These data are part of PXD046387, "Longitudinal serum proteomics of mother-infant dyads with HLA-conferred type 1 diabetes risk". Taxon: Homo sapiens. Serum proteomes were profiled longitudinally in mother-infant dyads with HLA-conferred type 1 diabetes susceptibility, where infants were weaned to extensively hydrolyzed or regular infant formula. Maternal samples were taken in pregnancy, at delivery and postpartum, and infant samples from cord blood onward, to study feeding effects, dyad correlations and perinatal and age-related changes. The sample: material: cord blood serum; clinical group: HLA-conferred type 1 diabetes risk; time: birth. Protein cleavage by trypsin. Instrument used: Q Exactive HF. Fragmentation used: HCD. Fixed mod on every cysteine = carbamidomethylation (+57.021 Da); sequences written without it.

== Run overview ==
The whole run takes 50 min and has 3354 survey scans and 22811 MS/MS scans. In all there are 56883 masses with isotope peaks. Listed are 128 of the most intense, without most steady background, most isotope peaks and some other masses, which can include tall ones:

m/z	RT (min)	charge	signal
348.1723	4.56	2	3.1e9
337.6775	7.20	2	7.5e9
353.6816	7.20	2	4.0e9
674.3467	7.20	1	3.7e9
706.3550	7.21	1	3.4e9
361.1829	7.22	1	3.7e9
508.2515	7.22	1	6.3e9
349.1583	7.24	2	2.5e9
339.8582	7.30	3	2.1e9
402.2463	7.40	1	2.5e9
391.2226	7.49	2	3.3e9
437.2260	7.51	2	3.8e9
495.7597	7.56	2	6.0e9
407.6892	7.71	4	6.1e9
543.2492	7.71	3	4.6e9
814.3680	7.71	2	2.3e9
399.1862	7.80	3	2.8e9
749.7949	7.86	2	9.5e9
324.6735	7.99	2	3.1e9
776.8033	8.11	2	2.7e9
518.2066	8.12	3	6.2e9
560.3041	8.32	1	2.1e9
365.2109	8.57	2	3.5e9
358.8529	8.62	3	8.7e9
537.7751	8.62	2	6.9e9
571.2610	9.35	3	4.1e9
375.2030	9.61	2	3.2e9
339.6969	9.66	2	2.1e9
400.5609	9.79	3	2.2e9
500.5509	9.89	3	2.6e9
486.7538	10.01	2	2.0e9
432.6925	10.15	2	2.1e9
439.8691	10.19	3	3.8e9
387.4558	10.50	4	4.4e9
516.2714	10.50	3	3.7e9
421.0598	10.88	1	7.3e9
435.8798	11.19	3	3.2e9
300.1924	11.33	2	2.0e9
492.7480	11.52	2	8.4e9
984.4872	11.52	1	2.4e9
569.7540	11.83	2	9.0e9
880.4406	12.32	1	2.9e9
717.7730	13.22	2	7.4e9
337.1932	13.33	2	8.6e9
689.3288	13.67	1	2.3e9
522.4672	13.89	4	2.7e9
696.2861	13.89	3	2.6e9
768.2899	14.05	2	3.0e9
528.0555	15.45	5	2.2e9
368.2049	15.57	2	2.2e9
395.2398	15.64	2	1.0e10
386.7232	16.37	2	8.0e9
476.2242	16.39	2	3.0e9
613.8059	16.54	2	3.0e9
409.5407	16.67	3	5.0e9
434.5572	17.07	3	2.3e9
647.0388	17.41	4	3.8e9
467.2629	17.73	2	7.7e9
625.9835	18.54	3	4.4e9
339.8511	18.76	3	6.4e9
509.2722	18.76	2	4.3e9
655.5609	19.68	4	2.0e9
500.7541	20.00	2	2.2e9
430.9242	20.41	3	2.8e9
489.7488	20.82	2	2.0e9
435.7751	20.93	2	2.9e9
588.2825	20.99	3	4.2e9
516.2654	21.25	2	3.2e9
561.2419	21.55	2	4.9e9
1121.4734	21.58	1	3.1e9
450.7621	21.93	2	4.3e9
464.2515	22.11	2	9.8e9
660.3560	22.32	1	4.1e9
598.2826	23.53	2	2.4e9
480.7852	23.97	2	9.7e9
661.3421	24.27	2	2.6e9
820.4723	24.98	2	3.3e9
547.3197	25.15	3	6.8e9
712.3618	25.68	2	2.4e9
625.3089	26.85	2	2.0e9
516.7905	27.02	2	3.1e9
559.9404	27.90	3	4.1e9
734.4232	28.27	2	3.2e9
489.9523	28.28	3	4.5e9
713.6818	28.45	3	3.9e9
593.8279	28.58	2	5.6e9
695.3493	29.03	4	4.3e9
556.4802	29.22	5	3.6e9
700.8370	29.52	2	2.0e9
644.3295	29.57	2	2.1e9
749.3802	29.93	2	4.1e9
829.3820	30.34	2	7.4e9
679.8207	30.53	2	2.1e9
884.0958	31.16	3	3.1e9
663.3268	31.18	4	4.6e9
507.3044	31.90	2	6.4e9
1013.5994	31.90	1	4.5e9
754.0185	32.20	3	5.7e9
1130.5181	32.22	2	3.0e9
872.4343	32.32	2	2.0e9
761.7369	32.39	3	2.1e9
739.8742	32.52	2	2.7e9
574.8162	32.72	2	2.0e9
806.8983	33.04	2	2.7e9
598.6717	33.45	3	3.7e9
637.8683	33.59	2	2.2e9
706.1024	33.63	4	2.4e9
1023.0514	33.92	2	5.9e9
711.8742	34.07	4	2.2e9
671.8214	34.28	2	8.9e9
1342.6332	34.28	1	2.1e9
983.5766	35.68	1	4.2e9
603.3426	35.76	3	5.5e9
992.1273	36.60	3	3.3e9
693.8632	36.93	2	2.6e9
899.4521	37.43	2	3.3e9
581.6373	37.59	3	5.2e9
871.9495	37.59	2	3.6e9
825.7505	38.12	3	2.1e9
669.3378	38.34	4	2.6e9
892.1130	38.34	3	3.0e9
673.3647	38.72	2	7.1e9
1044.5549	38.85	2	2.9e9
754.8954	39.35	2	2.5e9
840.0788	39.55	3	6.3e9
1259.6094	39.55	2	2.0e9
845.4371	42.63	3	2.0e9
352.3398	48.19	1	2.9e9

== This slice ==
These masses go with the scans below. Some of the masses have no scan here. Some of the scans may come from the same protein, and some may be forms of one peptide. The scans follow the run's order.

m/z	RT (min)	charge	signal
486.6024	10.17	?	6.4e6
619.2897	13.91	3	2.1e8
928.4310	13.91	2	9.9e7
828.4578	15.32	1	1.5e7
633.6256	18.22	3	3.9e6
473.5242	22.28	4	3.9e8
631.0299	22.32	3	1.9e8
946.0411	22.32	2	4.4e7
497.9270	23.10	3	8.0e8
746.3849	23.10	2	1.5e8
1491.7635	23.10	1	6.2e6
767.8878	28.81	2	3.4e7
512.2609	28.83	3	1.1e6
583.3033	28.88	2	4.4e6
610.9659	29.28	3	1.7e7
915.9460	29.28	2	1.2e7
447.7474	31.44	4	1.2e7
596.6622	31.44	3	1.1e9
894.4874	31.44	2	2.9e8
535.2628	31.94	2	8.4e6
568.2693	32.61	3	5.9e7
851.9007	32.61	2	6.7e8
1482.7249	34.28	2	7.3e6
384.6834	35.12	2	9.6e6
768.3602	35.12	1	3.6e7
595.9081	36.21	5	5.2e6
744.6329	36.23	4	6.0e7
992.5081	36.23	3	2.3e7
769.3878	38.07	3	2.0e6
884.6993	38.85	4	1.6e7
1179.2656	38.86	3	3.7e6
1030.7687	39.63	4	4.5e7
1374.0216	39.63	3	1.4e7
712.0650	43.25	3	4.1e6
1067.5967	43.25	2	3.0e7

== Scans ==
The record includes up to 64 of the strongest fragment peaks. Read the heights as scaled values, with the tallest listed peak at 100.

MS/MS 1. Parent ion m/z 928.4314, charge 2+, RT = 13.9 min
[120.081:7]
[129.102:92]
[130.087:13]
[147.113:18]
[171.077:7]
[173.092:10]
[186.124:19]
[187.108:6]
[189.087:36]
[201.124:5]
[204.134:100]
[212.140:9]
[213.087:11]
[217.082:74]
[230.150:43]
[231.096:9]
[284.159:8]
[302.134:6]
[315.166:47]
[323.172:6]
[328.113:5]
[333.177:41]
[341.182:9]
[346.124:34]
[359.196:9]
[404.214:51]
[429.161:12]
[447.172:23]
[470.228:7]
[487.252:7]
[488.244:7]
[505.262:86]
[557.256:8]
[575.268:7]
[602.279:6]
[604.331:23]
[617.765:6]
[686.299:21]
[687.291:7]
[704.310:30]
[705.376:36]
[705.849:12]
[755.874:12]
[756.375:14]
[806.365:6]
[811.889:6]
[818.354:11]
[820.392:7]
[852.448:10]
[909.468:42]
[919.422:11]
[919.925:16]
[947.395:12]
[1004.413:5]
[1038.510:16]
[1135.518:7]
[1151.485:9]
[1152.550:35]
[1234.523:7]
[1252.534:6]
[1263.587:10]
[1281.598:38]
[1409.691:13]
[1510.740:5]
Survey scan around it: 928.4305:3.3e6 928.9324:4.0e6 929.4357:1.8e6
Fragment matches: y1 +K (147.113), y2 +G (204.134), y3 +E (333.177), y4 +A (404.214), y5 +T (505.262), y6 +V (604.331), y7 +T (705.376), y8 +F (852.448), y9 +G (909.468), y10 +E (1038.510), y11 +N (1152.550), y12 +E (1281.598), y13 +K (1409.691), y14 +T (1510.740), y14(2+) (755.874), y15(2+) +E (820.392), b2 +SE (217.082), b3 +E (346.124), b4 +T (447.172), b5 +K (575.268), b6 +E (704.310), b7 +N (818.354), b8 +E (947.395), b9 +G (1004.413), b10 +F (1151.485), b11 +T (1252.534), y1-H2O (129.102), y1-NH3 (130.087), y2-H2O (186.124), y2-NH3 (187.108), y3-H2O (315.166), y5-H2O (487.252), y11-NH3 (1135.518), y12-H2O (1263.587), b3-H2O (328.113), b4-H2O (429.161), b5-H2O (557.256), b6-H2O (686.299), b11-H2O (1234.523), b11-H2O(2+) (617.765), a2 (189.087), precursor-H2O(2+) (919.422), precursor-NH3(2+) (919.925), internal TA (173.092), internal TV (201.124), internal TK-H2O (212.140), internal ET-H2O (213.087), internal TK (230.150), internal ET (231.096), internal TAE (302.134), imm. F (120.081), y14(2+)+i (756.375)
Interpretation: SEETKENEGFTVTAEGK
Assignment confidence: very high
Source protein: Complement C3 (C3, P01024)

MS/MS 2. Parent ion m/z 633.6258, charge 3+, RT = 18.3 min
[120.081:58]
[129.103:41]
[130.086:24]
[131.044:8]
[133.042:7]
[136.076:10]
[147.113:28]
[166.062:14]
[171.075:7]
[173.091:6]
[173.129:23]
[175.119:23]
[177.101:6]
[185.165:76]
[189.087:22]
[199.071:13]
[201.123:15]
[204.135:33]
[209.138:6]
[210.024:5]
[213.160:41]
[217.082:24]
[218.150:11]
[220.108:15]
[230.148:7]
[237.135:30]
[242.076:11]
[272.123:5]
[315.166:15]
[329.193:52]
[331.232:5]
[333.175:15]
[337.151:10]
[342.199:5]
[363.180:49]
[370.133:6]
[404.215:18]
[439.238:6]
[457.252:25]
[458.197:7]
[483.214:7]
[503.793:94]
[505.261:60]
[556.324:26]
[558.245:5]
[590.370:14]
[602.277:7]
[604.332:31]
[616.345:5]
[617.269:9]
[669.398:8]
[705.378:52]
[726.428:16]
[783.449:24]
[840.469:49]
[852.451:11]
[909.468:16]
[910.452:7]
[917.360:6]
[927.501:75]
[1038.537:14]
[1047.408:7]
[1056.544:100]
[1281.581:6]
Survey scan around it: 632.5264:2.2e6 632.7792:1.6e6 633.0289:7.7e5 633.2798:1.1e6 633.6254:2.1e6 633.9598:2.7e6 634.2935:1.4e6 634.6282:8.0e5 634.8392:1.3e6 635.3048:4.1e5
Against scan 1, the neutral mass is about 43.01 Da heavier. Recurring here: that scan's y2, y3, y4, y5, y6, y7, y8 and y9.
Fragment matches: y1 +K (147.113), y2 +G (204.135), y3 +E (333.175), y4 +A (404.215), y5 +T (505.261), y6 +V (604.332), y7 +T (705.378), y8 +F (852.451), y9 +G (909.468), b2 +SE (217.082), y1-H2O (129.103), y1-NH3 (130.086), y3-H2O (315.166), b2-H2O (199.071), a2 (189.087), imm. F (120.081)
Interpretation: SEETK(+43.01)ENEGFTVTAEGK
Assignment confidence: low
Lower-ranked matches: (+43.01)-SEETKENEGFTVTAEGK (very low)
The doubt is over which residue is modified.
Source protein: Complement C3 (C3, P01024)

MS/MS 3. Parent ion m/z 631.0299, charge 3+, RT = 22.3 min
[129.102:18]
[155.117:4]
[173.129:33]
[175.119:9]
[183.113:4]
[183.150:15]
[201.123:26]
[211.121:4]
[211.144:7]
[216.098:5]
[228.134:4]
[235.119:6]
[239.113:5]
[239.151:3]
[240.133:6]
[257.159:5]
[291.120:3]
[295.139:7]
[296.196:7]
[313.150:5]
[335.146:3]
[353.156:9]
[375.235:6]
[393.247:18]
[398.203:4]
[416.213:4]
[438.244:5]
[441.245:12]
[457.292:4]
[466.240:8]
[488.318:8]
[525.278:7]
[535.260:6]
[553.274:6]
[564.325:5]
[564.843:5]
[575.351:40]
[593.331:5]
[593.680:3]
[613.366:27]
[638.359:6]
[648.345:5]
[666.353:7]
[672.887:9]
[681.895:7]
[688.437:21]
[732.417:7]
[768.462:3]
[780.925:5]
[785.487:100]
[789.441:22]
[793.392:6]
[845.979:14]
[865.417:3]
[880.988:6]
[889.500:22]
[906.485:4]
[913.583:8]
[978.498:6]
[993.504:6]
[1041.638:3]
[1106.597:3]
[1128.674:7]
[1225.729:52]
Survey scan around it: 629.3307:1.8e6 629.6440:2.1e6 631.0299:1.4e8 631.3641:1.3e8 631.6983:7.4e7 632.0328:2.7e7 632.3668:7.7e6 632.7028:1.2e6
Fragment matches: y1 +R (175.119), y3 +TV (375.235), y4 +I (488.318), y5 +S (575.351), y6 +L (688.437), y7 +P (785.487), y7(2+) (393.247), y8 +K (913.583), y8(2+) (457.292), y9 +Q (1041.638), y10 +S (1128.674), y10(2+) (564.843), y11 +P (1225.729), y11(2+) (613.366), y12(2+) +H (681.895), y13(2+) +T (732.417), y14(2+) +N (789.441), y15(2+) +I (845.979), y15(3+) (564.325), y16(2+) +S (889.500), y16(3+) (593.331), b2 +LS (201.123), b6 (666.353), b9 +PSQ (978.498), b10 +K (1106.597), y2-NH3 (257.159), y7-NH3 (768.462), y12-H2O(2+) (672.887), y14-NH3(2+) (780.925), y16-NH3(2+) (880.988), b2-H2O (183.113), b3-H2O (296.196), b6-H2O (648.345), a2 (173.129), a6 (638.359), internal PL-CO (183.150), internal TH-CO (211.121), internal PL (211.144), internal NT (216.098), internal IN (228.134), internal HP (235.119), internal TH (239.113), internal PSQ-H2O (295.139), internal PSQ (313.150), internal NTH-H2O (335.146), internal NTH (353.156), internal SINT (416.213), internal PSQK (441.245), internal INTH (466.240)
Interpretation: LSINTHPSQKPLSITVR
Assignment confidence: very high
Source protein: Complement C3 (C3, P01024)

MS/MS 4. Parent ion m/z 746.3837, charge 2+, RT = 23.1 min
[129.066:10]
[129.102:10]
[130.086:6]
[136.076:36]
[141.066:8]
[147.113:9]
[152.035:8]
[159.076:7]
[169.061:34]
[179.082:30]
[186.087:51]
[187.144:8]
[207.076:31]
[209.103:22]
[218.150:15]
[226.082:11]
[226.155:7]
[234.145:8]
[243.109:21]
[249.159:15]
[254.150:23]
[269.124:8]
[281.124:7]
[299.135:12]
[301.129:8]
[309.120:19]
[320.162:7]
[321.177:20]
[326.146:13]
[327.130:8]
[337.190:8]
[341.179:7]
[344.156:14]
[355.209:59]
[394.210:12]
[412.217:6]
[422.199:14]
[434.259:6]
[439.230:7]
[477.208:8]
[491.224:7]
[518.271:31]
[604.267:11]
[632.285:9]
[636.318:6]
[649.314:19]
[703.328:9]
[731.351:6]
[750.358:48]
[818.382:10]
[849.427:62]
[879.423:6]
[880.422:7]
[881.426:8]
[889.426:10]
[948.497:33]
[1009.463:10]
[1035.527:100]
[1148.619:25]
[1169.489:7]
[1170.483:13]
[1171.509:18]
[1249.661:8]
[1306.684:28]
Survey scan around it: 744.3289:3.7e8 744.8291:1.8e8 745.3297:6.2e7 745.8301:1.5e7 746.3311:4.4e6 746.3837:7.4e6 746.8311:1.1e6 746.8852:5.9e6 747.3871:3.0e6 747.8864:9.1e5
Fragment matches: y1 +K (147.113), y2 +A (218.150), y3 +H (355.209), y4 +Y (518.271), y5 +M (649.314), y6 +T (750.358), y7 +V (849.427), y8 +V (948.497), y9 +S (1035.527), y10 +L (1148.619), y11 +T (1249.661), y12 +G (1306.684), b2 +GQ (186.087), b3 +G (243.109), b4 +T (344.156), y1-H2O (129.102), y1-NH3 (130.086), y5-NH3 (632.285), b2-NH3 (169.061), b3-NH3 (226.082), b4-H2O (326.146), b4-NH3 (327.130), b5-H2O (439.230), internal GT-H2O (141.066), internal GT (159.076), internal HA (209.103), internal YH (301.129), imm. Y (136.076)
Interpretation: GQGTLSVVTMYHAK
Assignment confidence: very high
Source protein: Complement C3 (C3, P01024)

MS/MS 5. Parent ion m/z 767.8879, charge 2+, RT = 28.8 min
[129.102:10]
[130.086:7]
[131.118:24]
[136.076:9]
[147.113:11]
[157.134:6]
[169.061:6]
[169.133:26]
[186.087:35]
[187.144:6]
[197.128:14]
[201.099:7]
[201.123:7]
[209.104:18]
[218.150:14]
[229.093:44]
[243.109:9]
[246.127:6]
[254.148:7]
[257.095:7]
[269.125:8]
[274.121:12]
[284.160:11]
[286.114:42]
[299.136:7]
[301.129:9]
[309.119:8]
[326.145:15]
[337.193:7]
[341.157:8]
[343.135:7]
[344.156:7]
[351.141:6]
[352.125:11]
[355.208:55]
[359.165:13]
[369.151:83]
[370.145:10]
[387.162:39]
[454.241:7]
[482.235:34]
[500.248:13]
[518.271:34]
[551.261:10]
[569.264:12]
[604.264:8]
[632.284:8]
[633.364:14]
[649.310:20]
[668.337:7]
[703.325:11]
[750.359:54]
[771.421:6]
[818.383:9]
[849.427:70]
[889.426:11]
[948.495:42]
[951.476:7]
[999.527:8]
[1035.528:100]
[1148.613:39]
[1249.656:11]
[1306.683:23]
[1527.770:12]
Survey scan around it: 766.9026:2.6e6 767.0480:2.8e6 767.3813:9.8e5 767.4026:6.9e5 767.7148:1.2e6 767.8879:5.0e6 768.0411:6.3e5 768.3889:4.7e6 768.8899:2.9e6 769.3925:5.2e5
Relative to scan 4, the neutral mass is about 43.01 Da heavier. The peaks in common include that scan's y5, y6, y7, y8, y9, y10, y11 and y12. Shifted by that mass: scan 4's b2 to 229.093, b3 to 286.114, b4 to 387.162.
Fragment matches: y1 +K (147.113), y2 +A (218.150), y3 +H (355.208), y4 +Y (518.271), y5 +M (649.310), y6 +T (750.359), y7 +V (849.427), y8 +V (948.495), y9 +S (1035.528), y10 +L (1148.613), y11 +T (1249.656), y12 +G (1306.683), b2 +(+43.01)-GQ (229.093), b3 +G (286.114), b4 +T (387.162), b5 +L (500.248), y1-H2O (129.102), y1-NH3 (130.086), y2-NH3 (201.123), y5-NH3 (632.284), b4-H2O (369.151), b5-H2O (482.235), b6-H2O (569.264), b7-H2O (668.337), a2 (201.099), a4 (359.165), internal QG (186.087), internal HA (209.104), internal YH (301.129), imm. Y (136.076)
Interpretation: (+43.01)-GQGTLSVVTMYHAK
Assignment confidence: high
Source protein: Complement C3 (C3, P01024)

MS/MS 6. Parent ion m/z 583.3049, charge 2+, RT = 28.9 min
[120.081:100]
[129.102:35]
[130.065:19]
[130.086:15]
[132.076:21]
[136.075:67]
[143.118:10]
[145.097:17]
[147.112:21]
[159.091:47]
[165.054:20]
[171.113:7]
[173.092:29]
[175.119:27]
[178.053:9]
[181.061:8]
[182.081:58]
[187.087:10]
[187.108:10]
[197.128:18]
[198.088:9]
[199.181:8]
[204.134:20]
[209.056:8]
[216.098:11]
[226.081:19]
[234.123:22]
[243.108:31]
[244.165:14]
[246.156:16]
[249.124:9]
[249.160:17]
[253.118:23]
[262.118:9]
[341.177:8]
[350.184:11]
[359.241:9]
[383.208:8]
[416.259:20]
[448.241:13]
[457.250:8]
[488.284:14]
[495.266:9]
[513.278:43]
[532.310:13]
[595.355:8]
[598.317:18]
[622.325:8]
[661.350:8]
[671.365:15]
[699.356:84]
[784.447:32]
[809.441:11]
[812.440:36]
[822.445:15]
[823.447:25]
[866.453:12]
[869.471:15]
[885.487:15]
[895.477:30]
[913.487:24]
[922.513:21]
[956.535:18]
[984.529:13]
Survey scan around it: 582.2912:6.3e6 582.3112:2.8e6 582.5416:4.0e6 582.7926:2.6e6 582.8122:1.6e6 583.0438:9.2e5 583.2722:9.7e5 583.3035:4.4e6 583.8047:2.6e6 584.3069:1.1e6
Fragment matches: y1 +Y (182.081), y2 +A (253.118), b5 (513.278), b6 +W (699.356), b6(2+) (350.184), b7 +L (812.440), b8 +T (913.487), b8(2+) (457.250), b9 +A (984.529), b5-H2O (495.266), b6-H2O(2+) (341.177), b8-H2O (895.477), b8-H2O(2+) (448.241), a6 (671.365), a7 (784.447), a9 (956.535), imm. Y (136.075), imm. W (159.091)
Interpretation: RAPSTWLTAY
Assignment confidence: very high
Source protein: Complement C3 (C3, P01024)

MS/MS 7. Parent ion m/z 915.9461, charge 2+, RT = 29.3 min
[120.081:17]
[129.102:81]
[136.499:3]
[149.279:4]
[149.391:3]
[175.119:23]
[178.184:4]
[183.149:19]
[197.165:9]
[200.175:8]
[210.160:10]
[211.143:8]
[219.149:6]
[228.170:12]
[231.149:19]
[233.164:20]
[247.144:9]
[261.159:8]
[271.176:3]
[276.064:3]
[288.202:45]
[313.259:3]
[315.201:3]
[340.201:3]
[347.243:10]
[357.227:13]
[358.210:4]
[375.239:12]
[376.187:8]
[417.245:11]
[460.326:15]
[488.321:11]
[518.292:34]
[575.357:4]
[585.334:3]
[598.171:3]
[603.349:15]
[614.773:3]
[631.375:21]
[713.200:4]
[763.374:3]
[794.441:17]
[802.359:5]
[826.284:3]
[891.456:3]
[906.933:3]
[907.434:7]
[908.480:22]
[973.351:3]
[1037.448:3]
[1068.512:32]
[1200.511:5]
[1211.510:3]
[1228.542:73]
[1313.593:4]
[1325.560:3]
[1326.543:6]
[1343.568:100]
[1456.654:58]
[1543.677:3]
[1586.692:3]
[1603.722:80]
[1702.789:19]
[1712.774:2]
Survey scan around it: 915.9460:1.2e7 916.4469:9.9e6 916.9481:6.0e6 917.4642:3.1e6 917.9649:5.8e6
Fragment matches: y1 +R (175.119), y2 +L (288.202), y3 +E (417.245), y4 +T (518.292), y5 +I (631.375), y6 +Y (794.441), y7 +N (908.480), y8 +C (1068.512), y9 +C (1228.542), y9(2+) (614.773), y10 +D (1343.568), y11 +L (1456.654), y12 +F (1603.722), y12(2+) (802.359), y13 +V (1702.789), b2 +KV (228.170), b3 +F (375.239), b4 +L (488.321), b5 +D (603.349), b6 +C (763.374), b8 +CN (1037.448), b9 +Y (1200.511), b10 +I (1313.593), b12 +TE (1543.677), y2-NH3 (271.176), y7-NH3 (891.456), y9-NH3 (1211.510), y10-H2O (1325.560), y10-NH3 (1326.543), y12-NH3 (1586.692), b2-H2O (210.160), b2-NH3 (211.143), b3-H2O (357.227), b3-NH3 (358.210), b5-H2O (585.334), a2 (200.175), a3 (347.243), a4 (460.326), a5 (575.357), precursor-H2O(2+) (906.933), precursor-NH3(2+) (907.434), internal VF-CO (219.149), internal FL-CO (233.164), internal VF (247.144), internal FL (261.159), internal DC (276.064), internal FLD (376.187), internal CCNY (598.171), imm. F (120.081)
Interpretation: KVFLDCCNYITELR
Assignment confidence: very high
Source protein: Complement C3 (C3, P01024)

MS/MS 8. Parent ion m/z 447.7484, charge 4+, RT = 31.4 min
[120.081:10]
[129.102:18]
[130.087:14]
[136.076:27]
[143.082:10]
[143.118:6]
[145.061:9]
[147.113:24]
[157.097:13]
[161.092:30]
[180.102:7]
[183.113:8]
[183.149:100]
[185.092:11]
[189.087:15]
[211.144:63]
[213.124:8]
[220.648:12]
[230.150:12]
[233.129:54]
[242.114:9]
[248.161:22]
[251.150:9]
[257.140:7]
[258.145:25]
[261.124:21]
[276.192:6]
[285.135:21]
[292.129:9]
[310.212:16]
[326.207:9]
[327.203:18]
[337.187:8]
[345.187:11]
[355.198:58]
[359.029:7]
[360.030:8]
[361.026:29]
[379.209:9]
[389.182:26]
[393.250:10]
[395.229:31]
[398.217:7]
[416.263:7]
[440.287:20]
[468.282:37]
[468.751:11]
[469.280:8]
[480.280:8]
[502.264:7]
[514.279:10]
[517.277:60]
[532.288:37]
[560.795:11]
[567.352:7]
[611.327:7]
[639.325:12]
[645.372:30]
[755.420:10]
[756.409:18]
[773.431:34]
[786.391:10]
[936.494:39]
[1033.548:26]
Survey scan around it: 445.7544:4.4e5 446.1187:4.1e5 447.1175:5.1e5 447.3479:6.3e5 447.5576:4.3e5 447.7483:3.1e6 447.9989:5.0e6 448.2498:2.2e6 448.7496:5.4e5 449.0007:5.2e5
Fragment matches: y1 +K (147.113), y2 +T (248.161), y3 +F (395.229), y4 +H (532.288), y5 +I (645.372), y6 +Q (773.431), y7 +Y (936.494), y7(2+) (468.751), y8 +P (1033.548), y8(2+) (517.277), y8(3+) (345.187), y9(2+) +S (560.795), b2 +SG (145.061), b3 +I (258.145), b4 +P (355.198), b5 +I (468.282), b6 +V (567.352), y1-H2O (129.102), y1-NH3 (130.087), y4-H2O (514.279), y6-NH3 (756.409), b4-H2O (337.187), a3 (230.150), a4 (327.203), a5 (440.287), internal SP-CO (157.097), internal TS-CO (161.092), internal IP-CO (183.149), internal SP (185.092), internal TS (189.087), internal IP (211.144), internal PY-CO (233.129), internal IH (251.150), internal HF-CO (257.140), internal PY (261.124), internal HF (285.135), internal YQ (292.129), internal PIV (310.212), internal QIH (379.209), internal PYQ (389.182), internal IHF (398.217), internal PYQI (502.264), internal PYQIH (639.325), internal PYQIHF (786.391), imm. F (120.081), imm. Y (136.076)
Interpretation: SGIPIVTSPYQIHFTK
Assignment confidence: very high
Source protein: Complement C3 (C3, P01024)

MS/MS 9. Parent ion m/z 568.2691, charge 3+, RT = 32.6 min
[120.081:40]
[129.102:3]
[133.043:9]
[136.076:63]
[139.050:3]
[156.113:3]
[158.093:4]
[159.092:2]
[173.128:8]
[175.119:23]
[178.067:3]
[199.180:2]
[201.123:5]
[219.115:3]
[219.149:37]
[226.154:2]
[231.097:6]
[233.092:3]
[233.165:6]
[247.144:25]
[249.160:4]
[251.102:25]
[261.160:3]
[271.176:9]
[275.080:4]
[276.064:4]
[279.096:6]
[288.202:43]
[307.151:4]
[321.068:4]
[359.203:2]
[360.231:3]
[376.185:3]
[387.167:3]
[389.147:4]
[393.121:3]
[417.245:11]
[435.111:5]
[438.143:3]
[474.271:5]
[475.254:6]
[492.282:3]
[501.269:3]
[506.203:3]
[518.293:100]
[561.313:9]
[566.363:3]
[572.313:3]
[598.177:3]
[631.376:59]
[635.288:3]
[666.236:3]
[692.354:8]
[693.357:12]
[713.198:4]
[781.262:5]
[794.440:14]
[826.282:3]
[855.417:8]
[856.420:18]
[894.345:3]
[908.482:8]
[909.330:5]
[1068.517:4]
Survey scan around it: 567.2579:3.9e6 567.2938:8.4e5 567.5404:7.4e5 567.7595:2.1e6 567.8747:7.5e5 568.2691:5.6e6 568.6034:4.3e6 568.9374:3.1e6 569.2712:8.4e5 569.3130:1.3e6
Against scan 7, the neutral mass is about 128.09 Da lighter. The peaks in common include that scan's y1, y2, y3, y4, y5, y6, y7 and y8. Moved by the same mass: scan 7's b3 to 247.144 (b2 here), b4 to 360.231 (b3 here), b5 to 475.254 (b4 here), b6 to 635.288 (b5 here).
Fragment matches: y1 +R (175.119), y2 +L (288.202), y3 +E (417.245), y4 +T (518.293), y5 +I (631.376), y6 +Y (794.440), y7 +N (908.482), y8 +C (1068.517), b2 +VF (247.144), b3 +L (360.231), b4 +D (475.254), b5 +C (635.288), y1-NH3 (158.093), y2-NH3 (271.176), y4-NH3 (501.269), a2 (219.149), internal TE (231.097), internal FL-CO (233.165), internal FL (261.160), internal CN (275.080), internal DC (276.064), internal CC (321.068), internal FLD (376.185), internal LDC (389.147), internal CCN (435.111), internal CNY (438.143), internal CCNY (598.177), imm. F (120.081), imm. C(cam) (133.043), imm. Y (136.076)
Interpretation: VFLDCCNYITELR
Assignment confidence: very high
Source protein: Complement C3 (C3, P01024)

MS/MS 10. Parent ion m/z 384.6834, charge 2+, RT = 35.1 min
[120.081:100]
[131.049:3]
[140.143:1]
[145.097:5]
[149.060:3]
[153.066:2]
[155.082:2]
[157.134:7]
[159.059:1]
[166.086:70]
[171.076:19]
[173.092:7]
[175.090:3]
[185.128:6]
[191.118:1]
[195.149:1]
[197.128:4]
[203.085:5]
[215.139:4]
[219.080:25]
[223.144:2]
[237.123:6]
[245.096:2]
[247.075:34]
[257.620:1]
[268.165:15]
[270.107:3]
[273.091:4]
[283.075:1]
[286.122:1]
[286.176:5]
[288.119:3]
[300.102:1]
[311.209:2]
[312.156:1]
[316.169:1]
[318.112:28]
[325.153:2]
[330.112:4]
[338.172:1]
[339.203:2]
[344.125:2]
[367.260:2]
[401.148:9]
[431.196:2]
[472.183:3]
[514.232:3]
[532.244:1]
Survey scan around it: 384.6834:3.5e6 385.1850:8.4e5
Fragment matches: y1 +F (166.086), y2 +A (237.123), y3 +T (338.172), b2 +DM (247.075), b3 +A (318.112), b4 +L (431.196), b5 +T (532.244), b3-H2O (300.102), b5-H2O (514.232), a2 (219.080), internal TA-CO (145.097), internal TA-H2O (155.082), internal AL-CO (157.134), internal TA (173.092), internal MA-CO (175.090), internal AL (185.128), internal LT-H2O (197.128), internal MA (203.085), internal LT (215.139), internal ALT-H2O (268.165), internal ALT (286.176), internal MAL (316.169), imm. F (120.081)
Interpretation: DMALTAF
Assignment confidence: high
Source protein: Complement C3 (C3, P01024)

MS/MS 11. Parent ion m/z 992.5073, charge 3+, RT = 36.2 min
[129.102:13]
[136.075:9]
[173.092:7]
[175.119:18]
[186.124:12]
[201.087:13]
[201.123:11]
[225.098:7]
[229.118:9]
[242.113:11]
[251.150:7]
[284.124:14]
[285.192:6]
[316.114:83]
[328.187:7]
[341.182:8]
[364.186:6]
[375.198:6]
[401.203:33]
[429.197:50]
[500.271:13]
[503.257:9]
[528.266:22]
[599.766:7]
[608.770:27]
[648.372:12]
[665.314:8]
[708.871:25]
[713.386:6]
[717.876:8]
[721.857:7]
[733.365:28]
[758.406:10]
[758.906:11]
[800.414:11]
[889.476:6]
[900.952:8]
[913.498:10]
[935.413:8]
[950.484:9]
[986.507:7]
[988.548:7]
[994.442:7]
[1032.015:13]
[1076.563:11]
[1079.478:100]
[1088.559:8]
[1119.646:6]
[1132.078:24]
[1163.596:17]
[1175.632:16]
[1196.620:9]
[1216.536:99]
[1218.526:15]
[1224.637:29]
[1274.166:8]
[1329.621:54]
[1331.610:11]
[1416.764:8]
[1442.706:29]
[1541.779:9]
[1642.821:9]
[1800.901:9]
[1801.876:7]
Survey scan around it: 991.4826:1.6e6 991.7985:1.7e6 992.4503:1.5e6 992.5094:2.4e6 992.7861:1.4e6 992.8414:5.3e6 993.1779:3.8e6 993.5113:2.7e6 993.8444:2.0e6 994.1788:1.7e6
Fragment matches: y1 +R (175.119), y3 +AE (375.198), y4 +Q (503.257), y6 +MV (733.365), y10 (1079.478), y11 +H (1216.536), y11(2+) (608.770), y12 +L (1329.621), y12(2+) (665.314), y13 +I (1442.706), y13(2+) (721.857), y14 +V (1541.779), y15 +T (1642.821), y17 +SA (1800.901), y17(2+) (900.952), y18(2+) +V (950.484), y19(2+) +Y (1032.015), y20(2+) +L (1088.559), y21(2+) +S (1132.078), y23(2+) +GK (1224.637), y24(2+) +V (1274.166), b2 +AE (201.087), b3 +D (316.114), b4 +L (429.197), b5 +V (528.266), b7 +GK (713.386), b8 +S (800.414), b9 +L (913.498), b10 +Y (1076.563), b11 +V (1175.632), b14(2+) +SAT (717.876), y11-H2O(2+) (599.766), b14-H2O(2+) (708.871), b15-H2O(2+) (758.406), a2 (173.092), a4 (401.203), a5 (500.271), precursor-H2O(3+) (986.507), internal GK (186.124), internal SL (201.123), internal HS (225.098), internal DL (229.118), internal LH (251.150), internal VGK (285.192), internal DLV (328.187), internal SLY (364.186), imm. Y (136.075), b15-H2O(2+)+i (758.906)
Interpretation: AEDLVGKSLYVSATVILHSGSDMVQAER
Assignment confidence: very high
Source protein: Complement C3 (C3, P01024)

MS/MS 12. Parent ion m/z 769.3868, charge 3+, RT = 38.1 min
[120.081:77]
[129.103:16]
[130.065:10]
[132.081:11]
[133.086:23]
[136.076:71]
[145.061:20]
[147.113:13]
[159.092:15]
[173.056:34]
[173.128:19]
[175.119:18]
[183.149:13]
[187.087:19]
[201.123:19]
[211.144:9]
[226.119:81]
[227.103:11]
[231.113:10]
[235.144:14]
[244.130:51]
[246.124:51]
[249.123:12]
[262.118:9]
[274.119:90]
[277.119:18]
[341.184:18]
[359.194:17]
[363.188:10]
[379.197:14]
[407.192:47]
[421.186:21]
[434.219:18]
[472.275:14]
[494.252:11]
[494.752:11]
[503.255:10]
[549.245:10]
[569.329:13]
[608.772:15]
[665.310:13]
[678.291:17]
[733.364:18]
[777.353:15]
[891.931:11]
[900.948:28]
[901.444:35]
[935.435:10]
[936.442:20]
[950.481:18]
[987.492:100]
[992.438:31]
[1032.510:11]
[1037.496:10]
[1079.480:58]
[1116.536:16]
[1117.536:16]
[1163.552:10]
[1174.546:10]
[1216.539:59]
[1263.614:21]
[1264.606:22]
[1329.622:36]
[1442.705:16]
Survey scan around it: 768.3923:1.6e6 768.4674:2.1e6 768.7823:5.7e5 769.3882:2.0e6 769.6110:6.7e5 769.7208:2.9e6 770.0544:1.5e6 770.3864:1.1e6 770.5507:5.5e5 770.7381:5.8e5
Compared with scan 11, this peptide measures about 669.36 Da lighter. Recurring here: that scan's y10, y11, y11(2+), y12, y12(2+), y13, y17(2+) and y18(2+). Moved by the same mass: that scan's b9 to 244.130 (b2 here), b10 to 407.192 (b3 here).
Fragment matches: y1 +R (175.119), y4 +QAE (503.255), y6 +MV (733.364), y8 +SD (935.435), y9 +G (992.438), y10 +S (1079.480), y11 +H (1216.539), y11(2+) (608.772), y12 +L (1329.622), y12(2+) (665.310), y13 +I (1442.705), y17(2+) (900.948), y18(2+) +V (950.481), b2 +(+43.01)-SL (244.130), b3 +Y (407.192), b2-H2O (226.119), a3 (379.197), internal VSAT (359.194), imm. Y (136.076), y17(2+)+i (901.444)
Interpretation: (+43.01)-SLYVSATVILHSGSDMVQAER
Assignment confidence: high
Source protein: Complement C3 (C3, P01024)

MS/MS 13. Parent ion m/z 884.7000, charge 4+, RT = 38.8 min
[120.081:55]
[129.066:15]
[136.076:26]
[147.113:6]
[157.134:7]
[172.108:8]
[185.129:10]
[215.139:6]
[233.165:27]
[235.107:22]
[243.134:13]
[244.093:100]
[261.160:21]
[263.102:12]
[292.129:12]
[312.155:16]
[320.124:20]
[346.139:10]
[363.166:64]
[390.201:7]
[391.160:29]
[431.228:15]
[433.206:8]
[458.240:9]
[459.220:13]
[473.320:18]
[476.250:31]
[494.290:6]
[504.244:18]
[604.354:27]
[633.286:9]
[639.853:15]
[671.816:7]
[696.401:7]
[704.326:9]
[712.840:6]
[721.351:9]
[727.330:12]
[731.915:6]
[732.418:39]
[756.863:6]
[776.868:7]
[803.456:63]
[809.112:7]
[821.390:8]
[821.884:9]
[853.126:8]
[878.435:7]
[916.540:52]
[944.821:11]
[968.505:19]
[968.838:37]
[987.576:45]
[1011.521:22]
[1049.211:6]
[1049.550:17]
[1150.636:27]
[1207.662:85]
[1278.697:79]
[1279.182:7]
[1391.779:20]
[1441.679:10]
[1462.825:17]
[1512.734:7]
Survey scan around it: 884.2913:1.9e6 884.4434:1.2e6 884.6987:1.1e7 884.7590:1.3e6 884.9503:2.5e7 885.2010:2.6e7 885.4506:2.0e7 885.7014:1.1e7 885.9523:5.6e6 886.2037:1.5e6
Fragment matches: y1 +K (147.113), y4 +GRL (473.320), y5 +M (604.354), y6 +Q (732.418), y7 +A (803.456), y8 +L (916.540), y9 +A (987.576), y9(2+) (494.290), y10 +Y (1150.636), y11 +G (1207.662), y12 +A (1278.697), y12(2+) (639.853), y13 +I (1391.779), y13(2+) (696.401), y14 +A (1462.825), y14(2+) (731.915), y25(3+) (944.821), y26(3+) +A (968.505), y27(3+) +E (1011.521), y28(3+) +L (1049.211), b2 +AG (129.066), b3 +D (244.093), b4 +F (391.160), b5 +L (504.244), b6 +E (633.286), b7 +A (704.326), a4 (363.166), a5 (476.250), internal AI-CO (157.134), internal AI (185.129), internal LE-CO (215.139), internal FL-CO (233.165), internal YA (235.107), internal LE (243.134), internal FL (261.160), internal DF (263.102), internal AGY (292.129), internal GDF (320.124), internal FLE (390.201), internal GDFL (433.206), imm. F (120.081), imm. Y (136.076), y26(3+)+i (968.838), y28(3+)+i (1049.550)
Interpretation: AGDFLEANYMNLQRSYTVAIAGYALAQMGRLK
Assignment confidence: very high
Source protein: Complement C3 (C3, P01024)

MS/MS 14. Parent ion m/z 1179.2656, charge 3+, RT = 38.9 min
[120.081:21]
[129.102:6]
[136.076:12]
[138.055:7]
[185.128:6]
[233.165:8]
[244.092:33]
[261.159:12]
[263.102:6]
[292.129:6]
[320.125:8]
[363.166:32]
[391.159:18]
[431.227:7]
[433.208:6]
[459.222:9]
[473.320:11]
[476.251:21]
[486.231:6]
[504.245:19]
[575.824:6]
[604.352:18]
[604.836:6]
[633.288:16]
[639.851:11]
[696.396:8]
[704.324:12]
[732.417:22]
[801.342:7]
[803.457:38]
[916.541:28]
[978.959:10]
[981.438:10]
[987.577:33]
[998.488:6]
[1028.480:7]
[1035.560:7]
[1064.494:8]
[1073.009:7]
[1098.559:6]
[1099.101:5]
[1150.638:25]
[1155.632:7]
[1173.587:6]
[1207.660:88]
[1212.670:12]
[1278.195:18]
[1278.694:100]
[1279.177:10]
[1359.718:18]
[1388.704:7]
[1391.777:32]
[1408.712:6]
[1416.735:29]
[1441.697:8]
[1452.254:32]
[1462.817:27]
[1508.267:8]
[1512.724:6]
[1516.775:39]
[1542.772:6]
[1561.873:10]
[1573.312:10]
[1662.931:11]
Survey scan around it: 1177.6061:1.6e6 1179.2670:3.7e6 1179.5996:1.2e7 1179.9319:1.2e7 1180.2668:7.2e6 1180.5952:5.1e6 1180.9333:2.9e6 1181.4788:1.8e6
Same neutral mass as scan 13, at another charge and at about the same time. The peaks in common include that scan's y9, y10, y11, y12, y12(2+), y13, y13(2+) and y14.
Fragment matches: y4 (473.320), y5 +M (604.352), y6 +Q (732.417), y7 +A (803.457), y8 +L (916.541), y9 +A (987.577), y10 +Y (1150.638), y10(2+) (575.824), y11 +G (1207.660), y12 +A (1278.694), y12(2+) (639.851), y13 +I (1391.777), y13(2+) (696.396), y14 +A (1462.817), y15 +V (1561.873), y16 +T (1662.931), y20(2+) (1099.101), y21(2+) +L (1155.632), y22(2+) +N (1212.670), y23(2+) +M (1278.195), y24(2+) +Y (1359.718), y25(2+) +N (1416.735), y26(2+) +A (1452.254), y27(2+) +E (1516.775), y28(2+) +L (1573.312), b3 +AGD (244.092), b4 +F (391.159), b5 +L (504.245), b6 +E (633.288), b7 +A (704.324), b9 +NY (981.438), b19(2+) (1073.009), y1-H2O (129.102), y27-NH3(2+) (1508.267), b5-H2O (486.231), b8-NH3 (801.342), b17-H2O(2+) (978.959), b18-H2O(2+) (1028.480), b19-NH3(2+) (1064.494), a4 (363.166), a5 (476.251), precursor-NH3(3+) (1173.587), internal AI (185.128), internal FL-CO (233.165), internal FL (261.159), internal DF (263.102), internal AGY (292.129), internal GDF (320.125), internal GDFL (433.208), imm. F (120.081), imm. Y (136.076)
Interpretation: AGDFLEANYMNLQRSYTVAIAGYALAQMGRLK
Assignment confidence: very high
Source protein: Complement C3 (C3, P01024)

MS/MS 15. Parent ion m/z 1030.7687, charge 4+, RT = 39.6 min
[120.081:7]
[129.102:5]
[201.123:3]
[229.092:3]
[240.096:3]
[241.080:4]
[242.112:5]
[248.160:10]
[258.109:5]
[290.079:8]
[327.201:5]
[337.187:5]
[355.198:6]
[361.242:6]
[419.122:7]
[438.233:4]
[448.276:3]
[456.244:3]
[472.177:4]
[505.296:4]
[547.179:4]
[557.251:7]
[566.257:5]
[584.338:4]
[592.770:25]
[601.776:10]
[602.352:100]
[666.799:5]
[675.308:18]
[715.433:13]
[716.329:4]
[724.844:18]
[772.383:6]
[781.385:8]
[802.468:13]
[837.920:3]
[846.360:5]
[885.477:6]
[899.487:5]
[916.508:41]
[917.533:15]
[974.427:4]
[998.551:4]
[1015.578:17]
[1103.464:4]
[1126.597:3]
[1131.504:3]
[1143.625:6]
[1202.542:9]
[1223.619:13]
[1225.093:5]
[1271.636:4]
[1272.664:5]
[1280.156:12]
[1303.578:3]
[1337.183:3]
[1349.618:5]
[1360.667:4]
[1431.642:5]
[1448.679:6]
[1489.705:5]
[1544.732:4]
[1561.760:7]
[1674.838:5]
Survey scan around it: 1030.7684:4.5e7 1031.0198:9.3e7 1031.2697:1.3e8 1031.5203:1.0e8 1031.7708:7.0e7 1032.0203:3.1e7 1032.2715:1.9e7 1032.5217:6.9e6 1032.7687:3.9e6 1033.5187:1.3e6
Fragment matches: y2 +TK (248.160), y3 +I (361.242), y4 +S (448.276), y5 +G (505.296), y6 +P (602.352), y7 +L (715.433), y8 +S (802.468), y9 +N (916.508), y10 +V (1015.578), y11 +Q (1143.625), y12 +E (1272.664), b2 +NN (229.092), b4 +NE (472.177), b10 (1131.504), b10(2+) (566.257), b11 +A (1202.542), b11(2+) (601.776), b12 +F (1349.618), b12(2+) (675.308), b13 +V (1448.679), b13(2+) (724.844), b14 +L (1561.760), b14(2+) (781.385), b15 +I (1674.838), b15(2+) (837.920), b22(2+) (1223.619), b23(2+) +I (1280.156), y1-H2O (129.102), y6-H2O (584.338), y9-NH3 (899.487), y10-NH3 (998.551), y11-NH3 (1126.597), b10-H2O(2+) (557.251), b11-H2O(2+) (592.770), b12-NH3(2+) (666.799), b13-NH3 (1431.642), b13-NH3(2+) (716.329), b14-NH3 (1544.732), b14-H2O(2+) (772.383), b23-NH3(2+) (1271.636), internal IS (201.123), internal QE-H2O (240.096), internal PGS (242.112), internal QE (258.109), internal CE (290.079), internal SLPG (355.198), internal CEE (419.122), internal PGSIT (456.244), internal CEEQ (547.179), imm. F (120.081)
Interpretation: NNNEKDMALTAFVLISLQEAKDICEEQVNSLPGSITK
Assignment confidence: very high
Source protein: Complement C3 (C3, P01024)

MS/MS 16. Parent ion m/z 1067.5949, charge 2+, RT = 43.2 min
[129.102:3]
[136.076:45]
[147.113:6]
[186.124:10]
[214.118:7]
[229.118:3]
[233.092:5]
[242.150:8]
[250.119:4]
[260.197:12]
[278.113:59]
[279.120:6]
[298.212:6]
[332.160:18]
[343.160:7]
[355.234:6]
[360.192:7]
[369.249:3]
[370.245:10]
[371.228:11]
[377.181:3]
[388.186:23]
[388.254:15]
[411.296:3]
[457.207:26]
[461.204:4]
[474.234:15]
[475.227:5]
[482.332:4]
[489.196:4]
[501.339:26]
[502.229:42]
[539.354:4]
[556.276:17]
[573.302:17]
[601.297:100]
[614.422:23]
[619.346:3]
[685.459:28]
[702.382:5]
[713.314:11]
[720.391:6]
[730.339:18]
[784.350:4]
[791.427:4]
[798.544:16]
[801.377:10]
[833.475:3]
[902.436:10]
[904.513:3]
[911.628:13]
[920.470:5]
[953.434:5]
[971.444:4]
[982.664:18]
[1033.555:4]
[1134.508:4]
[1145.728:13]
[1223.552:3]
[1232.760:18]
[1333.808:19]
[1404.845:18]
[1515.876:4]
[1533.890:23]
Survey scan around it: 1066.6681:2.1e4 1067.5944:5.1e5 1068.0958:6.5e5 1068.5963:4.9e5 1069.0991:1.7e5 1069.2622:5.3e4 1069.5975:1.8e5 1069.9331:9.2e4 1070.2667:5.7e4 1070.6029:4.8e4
Fragment matches: y1 +K (147.113), y2 +L (260.197), y3 +Q (388.254), y4 +L (501.339), y5 +L (614.422), y6 +A (685.459), y7 +L (798.544), y8 +L (911.628), y9 +A (982.664), y10 +Y (1145.728), y11 +S (1232.760), y12 +T (1333.808), y13 +A (1404.845), y14 +E (1533.890), b3 +(-17.03)-QLY (388.186), b4 +N (502.229), b5 +V (601.297), b6 +E (730.339), b7 +A (801.377), b11 (1223.552), y1-H2O (129.102), y3-H2O (370.245), y3-NH3 (371.228), y14-H2O (1515.876), b6-NH3 (713.314), b7-NH3 (784.350), b9-H2O (971.444), b10-H2O (1134.508), a3 (360.192), a4 (474.234), a5 (573.302), internal NV-CO (186.124), internal NV (214.118), internal VE (229.118), internal LQ (242.150), internal YN-CO (250.119), internal YN (278.113), internal ALL (298.212), internal NVE (343.160), internal LLQ (355.234), internal ALLA (369.249), internal YNV (377.181), internal LLAL (411.296), imm. Y (136.076)
Interpretation: (-17.03)-QLYNVEATSYALLALLQLK
Assignment confidence: very high
Source protein: Complement C3 (C3, P01024)

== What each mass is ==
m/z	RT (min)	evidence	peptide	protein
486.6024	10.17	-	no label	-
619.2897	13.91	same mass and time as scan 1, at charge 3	SEETKENEGFTVTAEGK	C3
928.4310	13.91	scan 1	SEETKENEGFTVTAEGK	C3
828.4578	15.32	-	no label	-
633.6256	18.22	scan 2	SEETK(+43.01)ENEGFTVTAEGK (site uncertain)	C3
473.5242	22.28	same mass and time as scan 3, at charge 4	LSINTHPSQKPLSITVR	C3
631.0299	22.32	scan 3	LSINTHPSQKPLSITVR	C3
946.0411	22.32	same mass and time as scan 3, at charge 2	LSINTHPSQKPLSITVR	C3
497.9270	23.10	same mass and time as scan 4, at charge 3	GQGTLSVVTMYHAK	C3
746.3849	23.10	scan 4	GQGTLSVVTMYHAK	C3
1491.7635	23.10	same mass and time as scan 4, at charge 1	GQGTLSVVTMYHAK	C3
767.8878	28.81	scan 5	(+43.01)-GQGTLSVVTMYHAK	C3
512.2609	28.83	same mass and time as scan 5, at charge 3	(+43.01)-GQGTLSVVTMYHAK	C3
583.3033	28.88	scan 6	RAPSTWLTAY	C3
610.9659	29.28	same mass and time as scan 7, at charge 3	KVFLDCCNYITELR	C3
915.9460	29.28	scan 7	KVFLDCCNYITELR	C3
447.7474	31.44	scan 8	SGIPIVTSPYQIHFTK	C3
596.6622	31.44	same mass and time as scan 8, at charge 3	SGIPIVTSPYQIHFTK	C3
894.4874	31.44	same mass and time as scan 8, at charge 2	SGIPIVTSPYQIHFTK	C3
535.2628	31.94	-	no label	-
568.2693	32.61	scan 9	VFLDCCNYITELR	C3
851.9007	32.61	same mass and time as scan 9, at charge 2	VFLDCCNYITELR	C3
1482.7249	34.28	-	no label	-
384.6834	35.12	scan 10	DMALTAF	C3
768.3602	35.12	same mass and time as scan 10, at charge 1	DMALTAF	C3
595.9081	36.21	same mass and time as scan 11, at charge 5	AEDLVGKSLYVSATVILHSGSDMVQAER	C3
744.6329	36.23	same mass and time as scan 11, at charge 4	AEDLVGKSLYVSATVILHSGSDMVQAER	C3
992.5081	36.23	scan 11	AEDLVGKSLYVSATVILHSGSDMVQAER	C3
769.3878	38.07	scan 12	(+43.01)-SLYVSATVILHSGSDMVQAER	C3
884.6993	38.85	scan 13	AGDFLEANYMNLQRSYTVAIAGYALAQMGRLK	C3
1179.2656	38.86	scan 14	AGDFLEANYMNLQRSYTVAIAGYALAQMGRLK	C3
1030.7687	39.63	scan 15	NNNEKDMALTAFVLISLQEAKDICEEQVNSLPGSITK	C3
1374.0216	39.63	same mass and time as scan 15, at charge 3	NNNEKDMALTAFVLISLQEAKDICEEQVNSLPGSITK	C3
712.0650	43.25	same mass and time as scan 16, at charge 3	(-17.03)-QLYNVEATSYALLALLQLK	C3
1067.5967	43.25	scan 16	(-17.03)-QLYNVEATSYALLALLQLK	C3

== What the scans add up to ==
- Scans 1, 2, 3, 4, 5, 6, 7, 8, 9, 10, 11, 12, 13, 14, 15 and 16: 13 peptides of Complement C3 (C3, P01024). These scans cover residues 316-359, 409-425, 722-735, 1072-1081, 1135-1203, 1226-1244 and 1321-1351 of its 1663 residues.